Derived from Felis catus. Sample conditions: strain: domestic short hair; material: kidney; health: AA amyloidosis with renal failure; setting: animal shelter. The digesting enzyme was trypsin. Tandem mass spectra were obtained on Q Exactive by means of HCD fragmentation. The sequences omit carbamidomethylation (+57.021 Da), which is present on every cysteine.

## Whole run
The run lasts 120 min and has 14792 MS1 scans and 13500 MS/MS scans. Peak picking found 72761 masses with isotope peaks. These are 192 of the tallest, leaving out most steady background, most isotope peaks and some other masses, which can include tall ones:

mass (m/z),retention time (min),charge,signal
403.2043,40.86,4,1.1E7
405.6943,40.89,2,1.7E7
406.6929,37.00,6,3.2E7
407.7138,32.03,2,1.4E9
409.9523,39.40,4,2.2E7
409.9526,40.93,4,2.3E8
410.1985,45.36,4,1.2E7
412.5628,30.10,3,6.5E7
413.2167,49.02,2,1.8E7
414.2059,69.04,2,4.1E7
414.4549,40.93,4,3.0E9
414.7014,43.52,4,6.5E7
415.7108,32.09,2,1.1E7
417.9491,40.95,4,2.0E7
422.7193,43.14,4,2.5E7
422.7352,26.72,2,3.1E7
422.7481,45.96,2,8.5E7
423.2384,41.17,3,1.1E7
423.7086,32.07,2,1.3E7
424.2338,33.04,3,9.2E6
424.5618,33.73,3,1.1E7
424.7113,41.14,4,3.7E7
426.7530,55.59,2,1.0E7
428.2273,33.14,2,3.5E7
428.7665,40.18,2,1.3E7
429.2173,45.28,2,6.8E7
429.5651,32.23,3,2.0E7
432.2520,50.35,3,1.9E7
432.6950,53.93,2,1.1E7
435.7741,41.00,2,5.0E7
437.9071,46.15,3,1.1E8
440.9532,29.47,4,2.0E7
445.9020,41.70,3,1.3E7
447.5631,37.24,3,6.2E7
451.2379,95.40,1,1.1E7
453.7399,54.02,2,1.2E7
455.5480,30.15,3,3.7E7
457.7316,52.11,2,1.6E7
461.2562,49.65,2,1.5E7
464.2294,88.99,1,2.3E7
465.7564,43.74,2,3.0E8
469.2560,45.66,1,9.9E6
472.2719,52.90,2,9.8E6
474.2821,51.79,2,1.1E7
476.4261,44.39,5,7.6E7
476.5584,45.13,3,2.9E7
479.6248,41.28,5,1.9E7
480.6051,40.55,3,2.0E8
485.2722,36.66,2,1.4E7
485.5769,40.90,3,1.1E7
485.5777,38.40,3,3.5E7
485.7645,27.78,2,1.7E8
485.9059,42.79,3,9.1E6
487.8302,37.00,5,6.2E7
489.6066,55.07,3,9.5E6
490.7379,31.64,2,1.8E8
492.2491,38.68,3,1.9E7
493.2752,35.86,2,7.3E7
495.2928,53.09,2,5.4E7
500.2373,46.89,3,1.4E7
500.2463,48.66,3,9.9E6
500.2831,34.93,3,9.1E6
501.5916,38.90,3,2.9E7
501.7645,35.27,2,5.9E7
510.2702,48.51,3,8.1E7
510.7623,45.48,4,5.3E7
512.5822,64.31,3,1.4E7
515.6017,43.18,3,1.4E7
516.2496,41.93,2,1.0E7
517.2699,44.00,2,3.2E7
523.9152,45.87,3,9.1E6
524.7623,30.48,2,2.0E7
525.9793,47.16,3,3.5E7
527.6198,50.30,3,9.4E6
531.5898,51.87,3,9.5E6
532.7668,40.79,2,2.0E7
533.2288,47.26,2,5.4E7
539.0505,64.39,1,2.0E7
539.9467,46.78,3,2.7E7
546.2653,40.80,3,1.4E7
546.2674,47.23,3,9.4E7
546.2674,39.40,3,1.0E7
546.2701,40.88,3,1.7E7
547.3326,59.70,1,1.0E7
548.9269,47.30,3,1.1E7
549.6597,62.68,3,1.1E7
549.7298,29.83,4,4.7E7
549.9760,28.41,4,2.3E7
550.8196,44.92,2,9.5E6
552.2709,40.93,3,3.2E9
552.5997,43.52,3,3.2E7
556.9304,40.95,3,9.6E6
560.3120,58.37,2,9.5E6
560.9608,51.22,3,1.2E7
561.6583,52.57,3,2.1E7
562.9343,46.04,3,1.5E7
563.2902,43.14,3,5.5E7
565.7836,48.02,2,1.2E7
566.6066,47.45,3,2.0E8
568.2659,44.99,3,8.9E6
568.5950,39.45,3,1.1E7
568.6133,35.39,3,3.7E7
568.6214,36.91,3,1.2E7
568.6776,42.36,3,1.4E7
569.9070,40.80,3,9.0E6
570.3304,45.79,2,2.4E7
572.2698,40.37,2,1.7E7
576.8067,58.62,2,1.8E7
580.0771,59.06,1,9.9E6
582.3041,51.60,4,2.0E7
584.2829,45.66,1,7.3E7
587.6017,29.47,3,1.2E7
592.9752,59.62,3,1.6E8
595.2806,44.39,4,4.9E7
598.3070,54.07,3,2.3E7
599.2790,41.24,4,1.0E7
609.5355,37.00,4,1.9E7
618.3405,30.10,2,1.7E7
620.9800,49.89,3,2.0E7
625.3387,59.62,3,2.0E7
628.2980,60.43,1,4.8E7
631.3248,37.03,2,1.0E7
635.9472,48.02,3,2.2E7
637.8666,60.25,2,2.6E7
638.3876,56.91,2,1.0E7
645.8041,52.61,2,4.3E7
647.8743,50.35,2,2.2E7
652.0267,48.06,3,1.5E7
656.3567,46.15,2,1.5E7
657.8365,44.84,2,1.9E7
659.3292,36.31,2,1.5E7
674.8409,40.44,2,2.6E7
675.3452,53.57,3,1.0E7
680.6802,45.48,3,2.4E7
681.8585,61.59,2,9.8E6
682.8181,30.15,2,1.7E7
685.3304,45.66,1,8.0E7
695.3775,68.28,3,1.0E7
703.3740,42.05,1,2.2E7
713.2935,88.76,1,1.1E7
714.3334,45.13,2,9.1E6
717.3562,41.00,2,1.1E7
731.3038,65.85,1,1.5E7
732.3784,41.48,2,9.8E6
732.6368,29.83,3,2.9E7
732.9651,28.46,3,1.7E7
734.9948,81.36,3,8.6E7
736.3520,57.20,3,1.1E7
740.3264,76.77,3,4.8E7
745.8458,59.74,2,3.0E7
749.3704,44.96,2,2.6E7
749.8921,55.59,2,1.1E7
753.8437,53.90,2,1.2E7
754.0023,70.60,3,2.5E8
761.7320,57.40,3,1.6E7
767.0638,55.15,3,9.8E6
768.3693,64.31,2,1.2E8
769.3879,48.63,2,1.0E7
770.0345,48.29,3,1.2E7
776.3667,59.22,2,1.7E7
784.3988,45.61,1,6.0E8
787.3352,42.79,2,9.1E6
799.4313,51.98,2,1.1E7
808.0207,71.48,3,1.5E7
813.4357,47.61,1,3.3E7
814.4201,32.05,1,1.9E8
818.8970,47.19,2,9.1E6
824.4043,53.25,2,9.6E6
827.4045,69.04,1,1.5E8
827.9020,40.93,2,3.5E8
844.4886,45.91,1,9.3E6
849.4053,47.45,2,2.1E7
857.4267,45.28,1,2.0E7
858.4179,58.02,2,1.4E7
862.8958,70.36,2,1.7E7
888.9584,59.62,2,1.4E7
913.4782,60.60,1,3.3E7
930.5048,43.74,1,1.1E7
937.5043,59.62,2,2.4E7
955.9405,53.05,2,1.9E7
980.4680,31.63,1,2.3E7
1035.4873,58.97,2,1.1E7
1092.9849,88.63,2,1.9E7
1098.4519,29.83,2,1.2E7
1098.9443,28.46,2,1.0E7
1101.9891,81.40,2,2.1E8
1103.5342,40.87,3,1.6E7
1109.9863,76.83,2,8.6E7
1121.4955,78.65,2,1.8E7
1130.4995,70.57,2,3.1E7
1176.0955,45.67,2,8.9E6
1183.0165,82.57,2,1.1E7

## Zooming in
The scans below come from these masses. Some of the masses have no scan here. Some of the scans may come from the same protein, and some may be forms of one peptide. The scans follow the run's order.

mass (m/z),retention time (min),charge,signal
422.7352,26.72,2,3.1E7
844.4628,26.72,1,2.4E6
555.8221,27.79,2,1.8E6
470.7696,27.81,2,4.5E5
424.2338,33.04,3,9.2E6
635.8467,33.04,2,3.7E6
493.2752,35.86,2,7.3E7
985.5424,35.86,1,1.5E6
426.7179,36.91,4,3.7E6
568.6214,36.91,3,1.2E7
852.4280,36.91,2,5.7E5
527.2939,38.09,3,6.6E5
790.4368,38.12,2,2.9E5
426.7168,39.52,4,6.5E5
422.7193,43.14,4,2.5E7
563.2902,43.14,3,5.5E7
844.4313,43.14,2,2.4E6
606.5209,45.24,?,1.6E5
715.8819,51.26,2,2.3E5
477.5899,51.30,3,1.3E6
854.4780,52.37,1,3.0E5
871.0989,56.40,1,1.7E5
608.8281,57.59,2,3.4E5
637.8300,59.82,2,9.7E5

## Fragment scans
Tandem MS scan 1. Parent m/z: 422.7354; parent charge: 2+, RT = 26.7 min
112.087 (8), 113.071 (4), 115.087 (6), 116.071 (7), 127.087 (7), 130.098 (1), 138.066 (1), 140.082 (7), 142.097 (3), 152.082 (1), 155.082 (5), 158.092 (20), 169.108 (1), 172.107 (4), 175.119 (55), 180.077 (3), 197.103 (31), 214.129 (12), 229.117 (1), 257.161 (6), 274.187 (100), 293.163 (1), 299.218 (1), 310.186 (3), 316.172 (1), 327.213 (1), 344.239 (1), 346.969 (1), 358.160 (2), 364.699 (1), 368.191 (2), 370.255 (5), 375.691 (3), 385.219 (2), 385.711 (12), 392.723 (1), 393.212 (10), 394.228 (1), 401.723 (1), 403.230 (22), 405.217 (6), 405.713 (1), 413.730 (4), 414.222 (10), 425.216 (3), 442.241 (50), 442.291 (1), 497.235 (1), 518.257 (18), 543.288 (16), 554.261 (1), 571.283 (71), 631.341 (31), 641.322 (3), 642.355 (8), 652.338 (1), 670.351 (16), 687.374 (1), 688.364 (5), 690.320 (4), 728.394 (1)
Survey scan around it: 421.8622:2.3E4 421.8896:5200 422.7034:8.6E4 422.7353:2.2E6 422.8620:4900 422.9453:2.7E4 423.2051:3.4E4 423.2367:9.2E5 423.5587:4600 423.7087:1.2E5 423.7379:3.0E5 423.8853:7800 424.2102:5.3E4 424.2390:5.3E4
Peak identities:
imm. R-NH3 112.087
y1-NH3 158.092
y1 175.119
b2-NH3 197.103
b2 214.129
internal LD 229.117
y2-NH3 257.161
y2 274.187
a3 299.218
b3-NH3 310.186
y5++ 316.172
b3 327.213
internal LDE 358.160
y3-H2O 385.219
y6-NH3++ 385.711
y6++ 394.228
y3 403.230
precursor-H2O++ 413.730
precursor-NH3++ 414.222
b4-NH3 425.216
b4 442.241
y4 518.257
a5 543.288
b5-NH3 554.261
b5 571.283
y5 631.341
a6 642.355
b6-H2O 652.338
b6 670.351
Best hit: GRLDEVR (prob. 0.99)
Protein: Apolipoprotein E (NOP53, A0ABI7Y791)

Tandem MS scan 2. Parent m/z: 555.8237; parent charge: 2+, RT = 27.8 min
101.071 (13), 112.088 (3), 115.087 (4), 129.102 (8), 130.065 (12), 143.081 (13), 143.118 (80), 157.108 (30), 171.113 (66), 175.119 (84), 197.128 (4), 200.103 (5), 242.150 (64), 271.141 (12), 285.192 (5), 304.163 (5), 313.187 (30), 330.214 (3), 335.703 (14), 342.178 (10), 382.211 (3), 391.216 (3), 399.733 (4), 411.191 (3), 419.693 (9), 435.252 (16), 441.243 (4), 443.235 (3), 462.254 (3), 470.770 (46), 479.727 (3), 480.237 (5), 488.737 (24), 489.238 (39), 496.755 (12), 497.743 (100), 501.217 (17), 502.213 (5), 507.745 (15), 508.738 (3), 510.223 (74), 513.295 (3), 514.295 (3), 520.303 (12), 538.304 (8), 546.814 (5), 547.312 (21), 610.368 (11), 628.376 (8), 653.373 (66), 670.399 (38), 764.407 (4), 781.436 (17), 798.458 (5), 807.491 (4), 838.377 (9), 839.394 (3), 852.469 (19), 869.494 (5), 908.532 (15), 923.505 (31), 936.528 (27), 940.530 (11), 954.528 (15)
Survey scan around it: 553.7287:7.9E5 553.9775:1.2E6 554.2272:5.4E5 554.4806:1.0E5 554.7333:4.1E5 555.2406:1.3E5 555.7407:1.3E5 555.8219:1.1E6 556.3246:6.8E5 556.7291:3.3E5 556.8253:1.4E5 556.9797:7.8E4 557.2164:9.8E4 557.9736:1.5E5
Peak identities:
imm. Q 101.071
imm. R-NH3 112.088
internal AA-CO 115.087
internal AA 143.081
a2 143.118
y1-H2O 157.108
b2 171.113
y1 175.119
internal AQ 200.103
b3 242.150
internal AAQ 271.141
a4 285.192
y2 304.163
b4 313.187
y5++ 335.703
y6-NH3++ 391.216
y6++ 399.733
y7++ 435.252
b5 441.243
y3-NH3 443.235
y8-NH3++ 462.254
y8++ 470.770
y9++ 520.303
b6 538.304
precursor-H2O++ 546.814
precursor-NH3++ 547.312
y5-NH3 653.373
y5 670.399
y6-NH3 781.436
y6 798.458
b8 807.491
y7-NH3 852.469
y7 869.494
a9 908.532
y8-NH3 923.505
b9 936.528
y8 940.530
Best hit: AVAAQPLRER (prob. 0.99)
Protein: Apolipoprotein E (NOP53, A0ABI7Y791)

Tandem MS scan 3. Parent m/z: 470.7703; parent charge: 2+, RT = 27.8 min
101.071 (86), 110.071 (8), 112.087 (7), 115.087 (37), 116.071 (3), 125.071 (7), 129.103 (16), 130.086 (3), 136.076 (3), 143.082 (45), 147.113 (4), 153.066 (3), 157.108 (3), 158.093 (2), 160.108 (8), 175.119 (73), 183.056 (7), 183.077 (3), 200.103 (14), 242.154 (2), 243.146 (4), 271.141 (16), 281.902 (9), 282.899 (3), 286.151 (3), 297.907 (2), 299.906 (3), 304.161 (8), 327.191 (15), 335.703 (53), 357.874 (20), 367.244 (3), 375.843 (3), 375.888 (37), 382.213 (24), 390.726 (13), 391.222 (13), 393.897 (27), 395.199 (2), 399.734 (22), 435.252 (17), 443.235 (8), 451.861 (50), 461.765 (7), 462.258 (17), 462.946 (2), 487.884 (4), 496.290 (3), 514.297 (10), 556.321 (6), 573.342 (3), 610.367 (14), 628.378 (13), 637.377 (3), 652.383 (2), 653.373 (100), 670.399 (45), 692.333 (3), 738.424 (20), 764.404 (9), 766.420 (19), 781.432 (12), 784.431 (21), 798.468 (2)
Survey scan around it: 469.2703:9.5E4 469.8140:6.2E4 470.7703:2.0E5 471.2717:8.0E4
Relative to scan 2, this peptide measures about 170.11 Da lighter. The two peak together, so the shorter may have broken off the longer in the ion source. Shared peaks include that scan's y1, y2, y5, y5++, y6++ and y7++. Shifted by that mass: scan 2's b4 to 143.082 (b2 here), b5 to 271.141 (b3 here), b8 to 637.377 (b6 here), b9 to 766.420 (b7 here).
Peak identities:
imm. Q 101.071
imm. R-NH3 112.087
a2 115.087
b2-H2O 125.071
b2 143.082
y1-H2O 157.108
y1-NH3 158.093
y1 175.119
internal AQ 200.103
a3 243.146
b3 271.141
y2-H2O 286.151
y2 304.161
y5-NH3++ 327.191
y5++ 335.703
internal PLR 367.244
y6-H2O++ 390.726
y6-NH3++ 391.222
y6++ 399.734
y7++ 435.252
y3-NH3 443.235
precursor-H2O++ 461.765
precursor-NH3++ 462.258
internal PLRE 496.290
y4-NH3 556.321
y4 573.342
b6 637.377
y5-H2O 652.383
y5-NH3 653.373
y5 670.399
a7 738.424
b7 766.420
y6-NH3 781.432
Best hit: AAQPLRER (prob. 0.99)
Protein: Apolipoprotein E (NOP53, A0ABI7Y791)

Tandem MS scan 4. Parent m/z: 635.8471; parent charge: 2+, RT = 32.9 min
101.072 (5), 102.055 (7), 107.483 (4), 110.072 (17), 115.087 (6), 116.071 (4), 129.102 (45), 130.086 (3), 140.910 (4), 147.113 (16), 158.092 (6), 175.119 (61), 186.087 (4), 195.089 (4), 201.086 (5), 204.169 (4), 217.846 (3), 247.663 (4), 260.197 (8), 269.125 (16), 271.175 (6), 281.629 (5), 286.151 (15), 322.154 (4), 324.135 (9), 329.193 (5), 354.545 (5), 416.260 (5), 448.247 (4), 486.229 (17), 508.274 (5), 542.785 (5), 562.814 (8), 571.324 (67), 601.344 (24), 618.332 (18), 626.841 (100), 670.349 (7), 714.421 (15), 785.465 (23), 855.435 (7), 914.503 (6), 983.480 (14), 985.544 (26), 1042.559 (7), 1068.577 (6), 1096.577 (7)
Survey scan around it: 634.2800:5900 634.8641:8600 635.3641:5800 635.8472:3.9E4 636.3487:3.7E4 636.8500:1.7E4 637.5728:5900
Peak identities:
imm. Q 101.072
a1 102.055
y1-NH3 158.092
y1 175.119
internal GQ 186.087
internal AE 201.086
b2-NH3 269.125
y2-NH3 271.175
b2 286.151
a3 329.193
y3 416.260
b4 486.229
y10-NH3++ 562.814
y10++ 571.324
y5 601.344
precursor-H2O++ 626.841
b6 670.349
y6 714.421
y7 785.465
b8 855.435
y8 914.503
b9 983.480
y9 985.544
a10 1068.577
b10 1096.577
Best hit: ERAEALGQQLR (prob. 0.99)
Protein: Apolipoprotein E (NOP53, A0ABI7Y791)

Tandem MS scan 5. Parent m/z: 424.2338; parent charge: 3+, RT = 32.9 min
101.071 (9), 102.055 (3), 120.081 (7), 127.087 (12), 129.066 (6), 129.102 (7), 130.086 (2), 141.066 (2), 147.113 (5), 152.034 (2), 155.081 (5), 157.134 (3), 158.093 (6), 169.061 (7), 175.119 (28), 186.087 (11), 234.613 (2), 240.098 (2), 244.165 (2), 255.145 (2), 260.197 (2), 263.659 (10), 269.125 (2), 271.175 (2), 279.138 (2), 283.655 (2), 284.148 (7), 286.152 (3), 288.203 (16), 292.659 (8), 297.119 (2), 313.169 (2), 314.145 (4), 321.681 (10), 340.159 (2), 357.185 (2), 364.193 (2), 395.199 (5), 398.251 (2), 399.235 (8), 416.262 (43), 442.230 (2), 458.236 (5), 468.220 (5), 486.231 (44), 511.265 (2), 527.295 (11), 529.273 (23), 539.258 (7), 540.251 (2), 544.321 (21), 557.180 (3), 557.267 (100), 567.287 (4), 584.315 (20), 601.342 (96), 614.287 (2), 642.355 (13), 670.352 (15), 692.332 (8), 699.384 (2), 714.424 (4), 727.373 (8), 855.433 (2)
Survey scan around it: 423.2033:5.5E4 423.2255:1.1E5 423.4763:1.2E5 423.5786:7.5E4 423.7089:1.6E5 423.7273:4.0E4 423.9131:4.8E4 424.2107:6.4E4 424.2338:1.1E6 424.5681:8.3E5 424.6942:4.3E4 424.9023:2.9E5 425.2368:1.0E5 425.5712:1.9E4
Same neutral mass as scan 4, at another charge and at about the same time. The peaks in common include scan 4's b2, b4, b6, b8, y1, y3, y5 and y6.
Peak identities:
imm. Q 101.071
a1 102.055
y1-NH3 158.093
y1 175.119
internal GQ 186.087
b4-H2O++ 234.613
b2-NH3 269.125
y2-NH3 271.175
b5++ 279.138
b2 286.152
y2 288.203
y5-NH3++ 292.659
internal GQQ 314.145
b3-NH3 340.159
b3 357.185
b7++ 364.193
y3-H2O 398.251
y3-NH3 399.235
y3 416.262
a4 458.236
b4-H2O 468.220
b4 486.231
y4-NH3 527.295
a5 529.273
b5-H2O 539.258
y4 544.321
b5 557.267
y5-NH3 584.315
y5 601.342
a6 642.355
b6 670.352
y6 714.424
b7 727.373
b8 855.433
Best hit: ERAEALGQQLR (prob. 0.99)
Protein: Apolipoprotein E (NOP53, A0ABI7Y791)

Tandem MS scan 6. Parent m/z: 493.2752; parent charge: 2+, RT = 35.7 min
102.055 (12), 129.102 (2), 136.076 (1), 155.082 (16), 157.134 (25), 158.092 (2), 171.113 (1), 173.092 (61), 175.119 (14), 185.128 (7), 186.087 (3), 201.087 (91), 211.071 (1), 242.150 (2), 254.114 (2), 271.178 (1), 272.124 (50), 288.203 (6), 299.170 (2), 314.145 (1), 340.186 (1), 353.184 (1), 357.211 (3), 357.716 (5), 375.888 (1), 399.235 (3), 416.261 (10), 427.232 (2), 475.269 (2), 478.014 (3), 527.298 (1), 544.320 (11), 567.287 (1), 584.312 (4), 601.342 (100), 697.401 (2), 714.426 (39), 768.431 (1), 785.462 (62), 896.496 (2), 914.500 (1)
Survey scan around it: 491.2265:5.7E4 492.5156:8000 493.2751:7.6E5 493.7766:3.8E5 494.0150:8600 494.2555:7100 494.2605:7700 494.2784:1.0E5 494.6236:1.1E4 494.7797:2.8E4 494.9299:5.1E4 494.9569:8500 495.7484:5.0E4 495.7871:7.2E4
Against scan 5, this peptide measures about 285.14 Da lighter. The peaks in common include that scan's y1, y2, y3, y4, y5 and y6. Moved by the same mass: that scan's b4 to 201.087 (b2 here), b5 to 272.124 (b3 here).
Peak identities:
imm. E 102.055
internal AL-CO 157.134
y1-NH3 158.092
internal LG 171.113
a2 173.092
y1 175.119
internal AL 185.128
internal GQ 186.087
b2 201.087
internal QL 242.150
b3-H2O 254.114
y2-NH3 271.178
b3 272.124
y2 288.203
internal LGQ 299.170
internal GQQ 314.145
y6++ 357.716
y3-NH3 399.235
y3 416.261
internal LGQQ 427.232
y4-NH3 527.298
y4 544.320
y5-NH3 584.312
y5 601.342
y6-NH3 697.401
y6 714.426
y7-NH3 768.431
y7 785.462
y8-H2O 896.496
y8 914.500
Best hit: AEALGQQLR (prob. 0.99)
Protein: Apolipoprotein E (NOP53, A0ABI7Y791)

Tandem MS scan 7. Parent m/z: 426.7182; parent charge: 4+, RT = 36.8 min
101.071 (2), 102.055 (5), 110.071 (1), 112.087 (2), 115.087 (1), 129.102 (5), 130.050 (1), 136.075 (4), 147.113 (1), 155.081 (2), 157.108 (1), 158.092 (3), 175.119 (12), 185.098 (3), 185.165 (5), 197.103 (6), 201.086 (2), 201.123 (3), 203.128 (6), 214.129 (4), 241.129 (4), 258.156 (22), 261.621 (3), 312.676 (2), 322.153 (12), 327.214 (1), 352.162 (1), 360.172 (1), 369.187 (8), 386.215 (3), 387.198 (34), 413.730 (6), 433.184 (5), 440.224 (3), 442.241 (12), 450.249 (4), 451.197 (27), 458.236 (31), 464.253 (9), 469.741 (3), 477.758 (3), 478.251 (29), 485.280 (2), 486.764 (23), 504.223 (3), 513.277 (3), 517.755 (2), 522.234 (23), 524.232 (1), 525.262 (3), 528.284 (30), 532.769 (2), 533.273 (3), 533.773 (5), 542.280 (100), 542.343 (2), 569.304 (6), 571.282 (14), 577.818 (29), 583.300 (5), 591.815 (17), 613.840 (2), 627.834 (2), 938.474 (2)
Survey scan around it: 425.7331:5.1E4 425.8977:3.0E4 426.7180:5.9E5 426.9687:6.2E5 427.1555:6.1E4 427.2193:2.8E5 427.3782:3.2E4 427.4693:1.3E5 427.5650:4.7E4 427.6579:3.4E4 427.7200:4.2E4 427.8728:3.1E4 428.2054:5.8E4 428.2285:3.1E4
Compared with scan 1, the neutral mass is about 859.39 Da heavier. Shared peaks include scan 1's b2, b3, b4, b5 and y1.
Peak identities:
imm. Q 101.071
imm. E 102.055
imm. R-NH3 112.087
y1-H2O 157.108
y1-NH3 158.092
y1 175.119
b2-NH3 197.103
internal AE 201.086
b2 214.129
y2-CH4SO 258.156
y4++ 261.621
y2 322.153
b3 327.214
y3-CH4SO 387.198
b7++ 413.730
y3-H2O 433.184
b4 442.241
y3 451.197
y4-CH4SO 458.236
b8-NH3++ 469.741
b8++ 478.251
y4-H2O 504.223
internal VREQ 513.277
y8++ 517.755
y4 522.234
b9-H2O++ 533.273
b9++ 542.280
b5 571.282
b10-NH3++ 583.300
b10++ 591.815
b8-NH3 938.474
Best hit: GRLDEVREQVAEM(+15.99)R (prob. 0.99)
Protein: Apolipoprotein E (NOP53, A0ABI7Y791)

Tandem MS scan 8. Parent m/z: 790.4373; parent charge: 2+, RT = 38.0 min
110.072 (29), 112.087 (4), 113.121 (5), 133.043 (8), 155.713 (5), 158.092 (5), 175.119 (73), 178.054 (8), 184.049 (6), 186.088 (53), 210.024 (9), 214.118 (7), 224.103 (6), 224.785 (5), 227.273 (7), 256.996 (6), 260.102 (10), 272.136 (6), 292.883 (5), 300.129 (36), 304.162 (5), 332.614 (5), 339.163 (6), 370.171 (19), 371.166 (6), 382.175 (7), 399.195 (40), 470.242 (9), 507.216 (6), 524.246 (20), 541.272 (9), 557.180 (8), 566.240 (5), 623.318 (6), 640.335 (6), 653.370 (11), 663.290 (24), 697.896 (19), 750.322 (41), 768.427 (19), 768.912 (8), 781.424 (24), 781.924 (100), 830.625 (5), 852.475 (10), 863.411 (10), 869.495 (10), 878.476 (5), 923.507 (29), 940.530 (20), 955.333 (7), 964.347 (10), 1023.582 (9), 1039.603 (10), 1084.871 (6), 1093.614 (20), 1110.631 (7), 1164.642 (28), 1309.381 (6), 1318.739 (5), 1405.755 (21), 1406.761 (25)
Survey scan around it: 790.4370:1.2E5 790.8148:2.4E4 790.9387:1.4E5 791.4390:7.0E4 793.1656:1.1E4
Against scan 2, the neutral mass is about 469.23 Da heavier. Shared peaks include that scan's y1, y2, y7 and y8. Moved by the same mass: that scan's b2 to 640.335 (b7 here), b9 to 1405.755 (b14 here).
Peak identities:
imm. R-NH3 112.087
a2 158.092
y1 175.119
b2 186.088
internal NV 214.118
a3 272.136
b3 300.129
y2 304.162
b4-NH3 382.175
b4 399.195
b5 470.242
b6-NH3 524.246
b6 541.272
b7-NH3 623.318
b7 640.335
y5-NH3 653.370
y13++ 697.896
precursor-H2O++ 781.424
precursor-NH3++ 781.924
y7-NH3 852.475
y7 869.495
y8-NH3 923.507
y8 940.530
y9 1039.603
y10-NH3 1093.614
y10 1110.631
y11-NH3 1164.642
b14 1405.755
b14 isotope 1406.761
Best hit: NANVAAVAAQPLRER (prob. 0.99)
Protein: Apolipoprotein E (NOP53, A0ABI7Y791)

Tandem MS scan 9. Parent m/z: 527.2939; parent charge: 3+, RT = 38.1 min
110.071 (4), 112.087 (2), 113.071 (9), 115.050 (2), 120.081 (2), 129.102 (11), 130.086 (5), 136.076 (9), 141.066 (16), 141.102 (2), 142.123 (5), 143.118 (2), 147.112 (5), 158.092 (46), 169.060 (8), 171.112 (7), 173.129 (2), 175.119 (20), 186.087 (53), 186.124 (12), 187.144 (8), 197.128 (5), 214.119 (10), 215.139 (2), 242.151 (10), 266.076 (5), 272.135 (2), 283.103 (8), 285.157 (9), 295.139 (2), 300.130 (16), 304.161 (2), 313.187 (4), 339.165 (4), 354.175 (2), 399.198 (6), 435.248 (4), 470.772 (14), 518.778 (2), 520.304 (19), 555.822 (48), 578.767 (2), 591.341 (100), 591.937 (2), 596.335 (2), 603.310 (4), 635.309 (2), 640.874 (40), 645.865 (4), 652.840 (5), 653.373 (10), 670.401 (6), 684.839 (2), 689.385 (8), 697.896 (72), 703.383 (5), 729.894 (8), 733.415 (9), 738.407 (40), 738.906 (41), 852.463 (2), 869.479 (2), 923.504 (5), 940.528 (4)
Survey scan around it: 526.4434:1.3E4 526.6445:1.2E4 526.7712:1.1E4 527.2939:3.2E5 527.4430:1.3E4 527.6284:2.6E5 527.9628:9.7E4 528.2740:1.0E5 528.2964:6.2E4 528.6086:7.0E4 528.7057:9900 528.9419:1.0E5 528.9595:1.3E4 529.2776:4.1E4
Same neutral mass as scan 8, in a different charge state and at about the same time. Recurring here: that scan's b2, b3, b4, y1, y2, y8 and y13++.
Peak identities:
imm. R-NH3 112.087
internal VA-CO 143.118
a2 158.092
b2-NH3 169.060
internal VA 171.112
y1 175.119
b2 186.087
internal NV-CO 186.124
internal NV 214.119
internal VAA 242.151
a3 272.135
b3-NH3 283.103
internal ANV 285.157
b3 300.130
y2 304.161
internal AAVA 313.187
b4 399.198
y7++ 435.248
y8++ 470.772
y9++ 520.304
y10++ 555.822
y11++ 591.341
y12++ 640.874
y5-NH3 653.373
y5 670.401
y13-NH3++ 689.385
y13++ 697.896
b14++ 703.383
y14++ 733.415
y7-NH3 852.463
y8-NH3 923.504
y8 940.528
Best hit: NANVAAVAAQPLRER (prob. 0.99)
Protein: Apolipoprotein E (NOP53, A0ABI7Y791)

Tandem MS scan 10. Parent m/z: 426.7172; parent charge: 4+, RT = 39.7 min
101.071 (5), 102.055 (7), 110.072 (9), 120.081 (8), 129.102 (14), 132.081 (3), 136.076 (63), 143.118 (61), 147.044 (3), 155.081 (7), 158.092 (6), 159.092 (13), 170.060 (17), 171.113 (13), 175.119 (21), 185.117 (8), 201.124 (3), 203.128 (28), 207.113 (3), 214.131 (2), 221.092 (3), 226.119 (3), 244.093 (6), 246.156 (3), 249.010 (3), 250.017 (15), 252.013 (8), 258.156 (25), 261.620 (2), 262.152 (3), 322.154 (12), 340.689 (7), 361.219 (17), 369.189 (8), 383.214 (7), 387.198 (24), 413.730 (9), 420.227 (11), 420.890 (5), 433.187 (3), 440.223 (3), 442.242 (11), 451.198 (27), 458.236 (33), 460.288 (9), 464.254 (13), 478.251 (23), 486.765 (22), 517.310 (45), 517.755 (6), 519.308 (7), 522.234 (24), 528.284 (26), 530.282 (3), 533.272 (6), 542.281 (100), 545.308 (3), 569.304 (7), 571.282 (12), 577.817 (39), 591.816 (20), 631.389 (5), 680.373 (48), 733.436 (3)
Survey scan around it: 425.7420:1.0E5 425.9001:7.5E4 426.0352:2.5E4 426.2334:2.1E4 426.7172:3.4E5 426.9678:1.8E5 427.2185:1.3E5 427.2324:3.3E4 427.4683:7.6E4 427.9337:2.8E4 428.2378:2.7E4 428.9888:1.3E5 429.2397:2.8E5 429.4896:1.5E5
Same precursor as scan 7, but 3 min later. Recurring here: scan 7's b9++, b10++, y1, y2, y3, y4, y4++ and y8++.
Peak identities:
imm. Q 101.071
imm. E 102.055
y1-NH3 158.092
y1 175.119
b2 214.131
y2-CH4SO 258.156
y4++ 261.620
y2 322.154
y3-CH4SO 387.198
b7++ 413.730
y3-H2O 433.187
b4 442.242
y3 451.198
y4-CH4SO 458.236
b8++ 478.251
y8++ 517.755
y4 522.234
b9-H2O++ 533.272
b9++ 542.281
b5 571.282
b10++ 591.816
Best hit: GRLDEVREQVAEM(+15.99)R (prob. 0.99)
Protein: Apolipoprotein E (NOP53, A0ABI7Y791)

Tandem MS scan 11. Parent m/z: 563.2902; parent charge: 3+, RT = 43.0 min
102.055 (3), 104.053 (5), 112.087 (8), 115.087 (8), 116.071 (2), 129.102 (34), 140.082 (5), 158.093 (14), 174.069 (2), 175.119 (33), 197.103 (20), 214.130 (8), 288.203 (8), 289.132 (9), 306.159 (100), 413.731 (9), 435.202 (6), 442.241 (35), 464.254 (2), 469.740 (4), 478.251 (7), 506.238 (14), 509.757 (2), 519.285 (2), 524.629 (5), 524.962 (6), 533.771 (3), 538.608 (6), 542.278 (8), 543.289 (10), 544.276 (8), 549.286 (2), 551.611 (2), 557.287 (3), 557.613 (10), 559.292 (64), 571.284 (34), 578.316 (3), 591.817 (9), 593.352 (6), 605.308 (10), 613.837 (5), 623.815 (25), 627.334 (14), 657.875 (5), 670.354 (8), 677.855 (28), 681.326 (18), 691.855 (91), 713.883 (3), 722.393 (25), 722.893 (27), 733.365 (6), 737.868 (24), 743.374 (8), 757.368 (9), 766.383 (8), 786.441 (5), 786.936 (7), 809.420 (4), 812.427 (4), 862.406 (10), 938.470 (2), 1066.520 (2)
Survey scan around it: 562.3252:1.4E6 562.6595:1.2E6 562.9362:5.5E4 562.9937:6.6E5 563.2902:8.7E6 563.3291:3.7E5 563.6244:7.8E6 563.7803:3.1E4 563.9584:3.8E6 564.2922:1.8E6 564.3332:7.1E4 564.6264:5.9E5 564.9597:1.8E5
Compared with scan 10, this peptide measures about 15.99 Da lighter. The peaks in common include scan 10's b2, b4, b5, b7++, b8++, b9++, b10++ and y1. Moved by the same mass, divided by the ion's charge: scan 10's y2 to 306.159, y3 to 435.202, y4 to 506.238, y8++ to 509.757.
Peak identities:
imm. E 102.055
imm. M 104.053
imm. R-NH3 112.087
y1-NH3 158.093
y1 175.119
b2-NH3 197.103
b2 214.130
y2-NH3 289.132
y2 306.159
b7++ 413.731
y3 435.202
b4 442.241
b8-NH3++ 469.740
b8++ 478.251
y4 506.238
y8++ 509.757
b9-NH3++ 533.771
b9++ 542.278
a5 543.289
precursor-H2O+++ 557.287
precursor-NH3+++ 557.613
y9++ 559.292
b5 571.284
b10++ 591.817
y5 605.308
y10++ 623.815
b11++ 627.334
b6 670.354
y11++ 681.326
b12++ 691.855
y6 733.365
y12++ 737.868
b13++ 757.368
b7-NH3 809.420
y7 862.406
b8-NH3 938.470
b9-NH3 1066.520
Best hit: GRLDEVREQVAEMR (prob. 0.99)
Protein: Apolipoprotein E (NOP53, A0ABI7Y791)

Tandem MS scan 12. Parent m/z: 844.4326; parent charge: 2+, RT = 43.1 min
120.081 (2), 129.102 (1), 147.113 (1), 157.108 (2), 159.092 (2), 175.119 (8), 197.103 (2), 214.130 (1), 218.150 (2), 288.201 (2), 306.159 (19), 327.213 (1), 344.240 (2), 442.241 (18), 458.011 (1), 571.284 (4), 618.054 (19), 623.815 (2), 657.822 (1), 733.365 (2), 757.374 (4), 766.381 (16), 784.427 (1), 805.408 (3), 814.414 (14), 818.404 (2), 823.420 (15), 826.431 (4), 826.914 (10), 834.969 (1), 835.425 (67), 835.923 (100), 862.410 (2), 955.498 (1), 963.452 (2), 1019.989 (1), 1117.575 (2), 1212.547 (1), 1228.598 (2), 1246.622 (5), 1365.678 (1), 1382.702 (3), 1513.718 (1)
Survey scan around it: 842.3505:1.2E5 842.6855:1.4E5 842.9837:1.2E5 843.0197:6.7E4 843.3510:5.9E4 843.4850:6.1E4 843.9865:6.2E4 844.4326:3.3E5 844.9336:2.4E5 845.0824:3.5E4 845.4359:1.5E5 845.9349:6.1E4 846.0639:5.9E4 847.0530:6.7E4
The same neutral mass as scan 11, at another charge and at about the same time. Shared peaks include that scan's b4, b5, b13++, y1, y2, y6, y7 and y10++.
Peak identities:
y1-H2O 157.108
y1 175.119
b2-NH3 197.103
b2 214.130
y2 306.159
b3 327.213
b4 442.241
b5 571.284
y10++ 623.815
y6 733.365
b13++ 757.374
precursor-H2O++ 835.425
precursor-NH3++ 835.923
y7 862.410
b8 955.498
y9 1117.575
y10 1246.622
b12-NH3 1365.678
b12 1382.702
Best hit: GRLDEVREQVAEMR (prob. 0.99)
Protein: Apolipoprotein E (NOP53, A0ABI7Y791)

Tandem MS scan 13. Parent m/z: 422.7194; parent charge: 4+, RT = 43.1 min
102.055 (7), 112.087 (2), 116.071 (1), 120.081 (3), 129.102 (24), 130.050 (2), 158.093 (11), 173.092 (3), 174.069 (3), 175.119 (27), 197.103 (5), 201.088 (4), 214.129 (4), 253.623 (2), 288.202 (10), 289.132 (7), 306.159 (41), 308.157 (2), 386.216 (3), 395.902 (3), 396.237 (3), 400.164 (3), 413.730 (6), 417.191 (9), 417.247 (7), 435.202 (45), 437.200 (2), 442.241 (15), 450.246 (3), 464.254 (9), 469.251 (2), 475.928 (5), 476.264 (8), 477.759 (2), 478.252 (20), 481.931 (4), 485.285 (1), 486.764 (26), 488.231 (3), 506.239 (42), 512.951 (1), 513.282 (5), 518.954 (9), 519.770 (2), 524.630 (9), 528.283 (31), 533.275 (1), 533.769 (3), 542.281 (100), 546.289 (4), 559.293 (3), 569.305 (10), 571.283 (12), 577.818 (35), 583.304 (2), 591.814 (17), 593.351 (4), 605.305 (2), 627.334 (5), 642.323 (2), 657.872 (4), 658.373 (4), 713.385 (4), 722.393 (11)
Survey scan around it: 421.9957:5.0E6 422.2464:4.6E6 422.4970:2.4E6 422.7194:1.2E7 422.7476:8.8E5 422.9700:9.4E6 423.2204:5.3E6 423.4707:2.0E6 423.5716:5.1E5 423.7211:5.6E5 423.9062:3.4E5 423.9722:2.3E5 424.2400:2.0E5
The same neutral mass as scan 11, at another charge and at about the same time. Shared peaks include that scan's b10++, b11++, y1, y2, y3, y4, y5 and y9++.
Peak identities:
imm. E 102.055
imm. R-NH3 112.087
y1-NH3 158.093
internal AE-CO 173.092
y1 175.119
b2-NH3 197.103
internal AE 201.088
b2 214.129
y4++ 253.623
y2-NH3 289.132
y2 306.159
b7++ 413.730
y3-H2O 417.191
y3 435.202
b4 442.241
b8-H2O++ 469.251
b8++ 478.252
y4-H2O 488.231
y4 506.239
b9-H2O++ 533.275
b9-NH3++ 533.769
b9++ 542.281
y9++ 559.293
b5 571.283
b10-NH3++ 583.304
b10++ 591.814
y5 605.305
b11++ 627.334
Best hit: GRLDEVREQVAEMR (prob. 0.99)
Protein: Apolipoprotein E (NOP53, A0ABI7Y791)

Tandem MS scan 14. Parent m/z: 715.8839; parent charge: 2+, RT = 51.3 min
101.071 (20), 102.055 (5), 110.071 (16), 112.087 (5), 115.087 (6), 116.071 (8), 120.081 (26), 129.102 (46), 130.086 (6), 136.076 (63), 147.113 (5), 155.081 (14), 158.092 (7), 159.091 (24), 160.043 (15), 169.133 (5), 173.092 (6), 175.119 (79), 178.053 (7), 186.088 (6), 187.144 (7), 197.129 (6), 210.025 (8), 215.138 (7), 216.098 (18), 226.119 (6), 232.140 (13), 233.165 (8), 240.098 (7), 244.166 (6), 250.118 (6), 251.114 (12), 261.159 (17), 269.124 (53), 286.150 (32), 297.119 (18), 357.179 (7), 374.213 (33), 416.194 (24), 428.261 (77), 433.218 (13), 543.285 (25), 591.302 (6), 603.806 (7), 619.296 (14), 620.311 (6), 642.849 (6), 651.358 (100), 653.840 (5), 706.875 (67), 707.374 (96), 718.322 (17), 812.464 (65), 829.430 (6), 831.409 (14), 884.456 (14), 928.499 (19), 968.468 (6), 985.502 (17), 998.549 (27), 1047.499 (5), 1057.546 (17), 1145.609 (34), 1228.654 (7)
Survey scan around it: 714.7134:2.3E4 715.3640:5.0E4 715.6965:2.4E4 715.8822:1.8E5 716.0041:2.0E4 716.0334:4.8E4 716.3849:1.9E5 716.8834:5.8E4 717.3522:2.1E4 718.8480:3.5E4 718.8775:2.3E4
Peak identities:
imm. Q 101.071
a1 102.055
imm. R-NH3 112.087
imm. F 120.081
y1-NH3 158.092
imm. W 159.091
y1 175.119
b2-NH3 269.124
b2 286.150
internal VEQ 357.179
y3 374.213
b3-NH3 416.194
b3 433.218
a4 591.302
b4 619.296
b10-NH3++ 620.311
y10-NH3++ 642.849
y10++ 651.358
precursor-H2O++ 706.875
precursor-NH3++ 707.374
y7 812.464
b6 829.430
b7 928.499
y8 998.549
b8 1057.546
y9 1145.609
Best hit: ERFWPLVEQAR (prob. 0.99)
Protein: Apolipoprotein E (NOP53, A0ABI7Y791)
Another precursor seems to contribute: KACADATLSQITNNIDPVGR, 3+, precursor 715.36. Ions: y2 232.140, y4 428.261, y5 543.285, b7 718.322, y8 884.456, y9 985.502

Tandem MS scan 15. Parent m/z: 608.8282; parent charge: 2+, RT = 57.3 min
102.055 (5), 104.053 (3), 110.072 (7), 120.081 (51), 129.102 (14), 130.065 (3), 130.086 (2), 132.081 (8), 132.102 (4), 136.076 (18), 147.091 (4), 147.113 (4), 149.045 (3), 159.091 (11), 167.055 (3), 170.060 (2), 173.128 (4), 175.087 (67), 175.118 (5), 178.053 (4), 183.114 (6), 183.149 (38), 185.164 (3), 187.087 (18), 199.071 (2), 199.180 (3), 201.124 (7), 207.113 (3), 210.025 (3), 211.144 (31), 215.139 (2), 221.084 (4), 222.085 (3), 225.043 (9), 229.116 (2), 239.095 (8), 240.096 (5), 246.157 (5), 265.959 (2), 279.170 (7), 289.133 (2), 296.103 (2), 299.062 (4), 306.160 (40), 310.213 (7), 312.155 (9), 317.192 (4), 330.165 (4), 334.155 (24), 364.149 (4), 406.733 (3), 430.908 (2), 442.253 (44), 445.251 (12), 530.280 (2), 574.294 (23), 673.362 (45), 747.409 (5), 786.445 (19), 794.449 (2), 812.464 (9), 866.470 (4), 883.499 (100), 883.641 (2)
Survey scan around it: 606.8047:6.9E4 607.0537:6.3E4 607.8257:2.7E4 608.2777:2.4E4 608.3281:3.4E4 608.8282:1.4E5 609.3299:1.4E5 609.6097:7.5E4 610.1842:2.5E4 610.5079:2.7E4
Peak identities:
imm. E 102.055
imm. F 120.081
imm. W 159.091
internal PL-CO 183.149
internal VE-CO 201.124
internal PL 211.144
internal VE 229.116
y2 246.157
a2 306.160
internal PLV 310.213
y3 317.192
b2 334.155
y8++ 442.253
y4 445.251
y5 574.294
y6 673.362
y7 786.445
y8-NH3 866.470
y8 883.499
Best hit: FWPLVEQARA (prob. 0.99)
Protein: Apolipoprotein E (NOP53, A0ABI7Y791)

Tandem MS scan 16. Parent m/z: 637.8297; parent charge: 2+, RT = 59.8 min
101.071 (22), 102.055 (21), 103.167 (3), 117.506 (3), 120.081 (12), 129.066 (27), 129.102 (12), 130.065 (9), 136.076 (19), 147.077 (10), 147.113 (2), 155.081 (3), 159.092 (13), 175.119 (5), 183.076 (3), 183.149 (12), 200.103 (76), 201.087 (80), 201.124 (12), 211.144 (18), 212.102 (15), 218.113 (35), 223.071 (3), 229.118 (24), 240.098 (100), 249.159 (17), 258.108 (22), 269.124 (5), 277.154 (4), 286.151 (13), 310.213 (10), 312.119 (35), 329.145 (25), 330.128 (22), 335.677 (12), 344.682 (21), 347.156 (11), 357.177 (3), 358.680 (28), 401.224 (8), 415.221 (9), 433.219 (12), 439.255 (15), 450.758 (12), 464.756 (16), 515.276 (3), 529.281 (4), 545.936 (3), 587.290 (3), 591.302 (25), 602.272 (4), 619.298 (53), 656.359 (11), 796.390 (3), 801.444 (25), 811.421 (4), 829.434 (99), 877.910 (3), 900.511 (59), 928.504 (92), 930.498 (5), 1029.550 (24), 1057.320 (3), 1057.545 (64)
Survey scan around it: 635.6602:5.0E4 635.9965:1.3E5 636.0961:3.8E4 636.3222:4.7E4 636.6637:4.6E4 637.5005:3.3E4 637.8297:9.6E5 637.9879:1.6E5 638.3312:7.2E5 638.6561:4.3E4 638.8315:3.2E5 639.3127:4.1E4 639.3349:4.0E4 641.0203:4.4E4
Against scan 14, the neutral mass is about 156.11 Da lighter. The peaks in common include that scan's b2, b3, b4, b6, b7 and b8. Moved by the same mass: scan 14's y7 to 656.359 (y6 here).
Peak identities:
imm. Q 101.071
a1 102.055
imm. F 120.081
imm. W 159.092
internal PL-CO 183.149
y2-H2O 200.103
y2-NH3 201.087
internal VE-CO 201.124
internal PL 211.144
y2 218.113
internal VE 229.118
internal EQ-H2O 240.098
internal EQ 258.108
b2-NH3 269.124
b2 286.151
internal PLV 310.213
y3-H2O 329.145
y3-NH3 330.128
y3 347.156
internal VEQ 357.177
b5++ 358.680
b6++ 415.221
b3 433.219
internal PLVE 439.255
b7++ 464.756
b8++ 529.281
a4 591.302
b4-NH3 602.272
b4 619.298
y6 656.359
a6 801.444
b6-H2O 811.421
b6 829.434
a7 900.511
b7 928.504
a8 1029.550
b8 1057.545
Best hit: ERFWPLVEQA (prob. 0.98)
Protein: Apolipoprotein E (NOP53, A0ABI7Y791)

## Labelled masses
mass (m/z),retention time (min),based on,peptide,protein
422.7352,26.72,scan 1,GRLDEVR,NOP53
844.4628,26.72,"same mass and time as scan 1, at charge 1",GRLDEVR,NOP53
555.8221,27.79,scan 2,AVAAQPLRER,NOP53
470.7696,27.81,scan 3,AAQPLRER,NOP53
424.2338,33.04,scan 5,ERAEALGQQLR,NOP53
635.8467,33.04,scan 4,ERAEALGQQLR,NOP53
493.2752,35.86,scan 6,AEALGQQLR,NOP53
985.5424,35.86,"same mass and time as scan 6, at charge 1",AEALGQQLR,NOP53
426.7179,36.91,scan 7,GRLDEVREQVAEM(+15.99)R,NOP53
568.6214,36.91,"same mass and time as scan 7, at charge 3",GRLDEVREQVAEM(+15.99)R,NOP53
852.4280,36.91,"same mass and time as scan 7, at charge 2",GRLDEVREQVAEM(+15.99)R,NOP53
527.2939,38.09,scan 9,NANVAAVAAQPLRER,NOP53
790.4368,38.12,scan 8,NANVAAVAAQPLRER,NOP53
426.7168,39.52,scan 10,GRLDEVREQVAEM(+15.99)R,NOP53
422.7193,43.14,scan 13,GRLDEVREQVAEMR,NOP53
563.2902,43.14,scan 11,GRLDEVREQVAEMR,NOP53
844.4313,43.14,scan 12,GRLDEVREQVAEMR,NOP53
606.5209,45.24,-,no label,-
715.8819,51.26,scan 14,ERFWPLVEQAR,NOP53
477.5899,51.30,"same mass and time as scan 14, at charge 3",ERFWPLVEQAR,NOP53
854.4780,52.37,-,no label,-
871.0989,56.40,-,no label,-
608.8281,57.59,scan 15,FWPLVEQARA,NOP53
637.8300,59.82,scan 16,ERFWPLVEQA,NOP53

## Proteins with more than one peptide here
- Scans 1, 2, 3, 4, 5, 6, 7, 8, 9, 10, 11, 12, 13, 14, 15 and 16: 10 peptides of Apolipoprotein E (NOP53, A0ABI7Y791). These scans cover residues 184-195 and 197-234 of its 293 residues.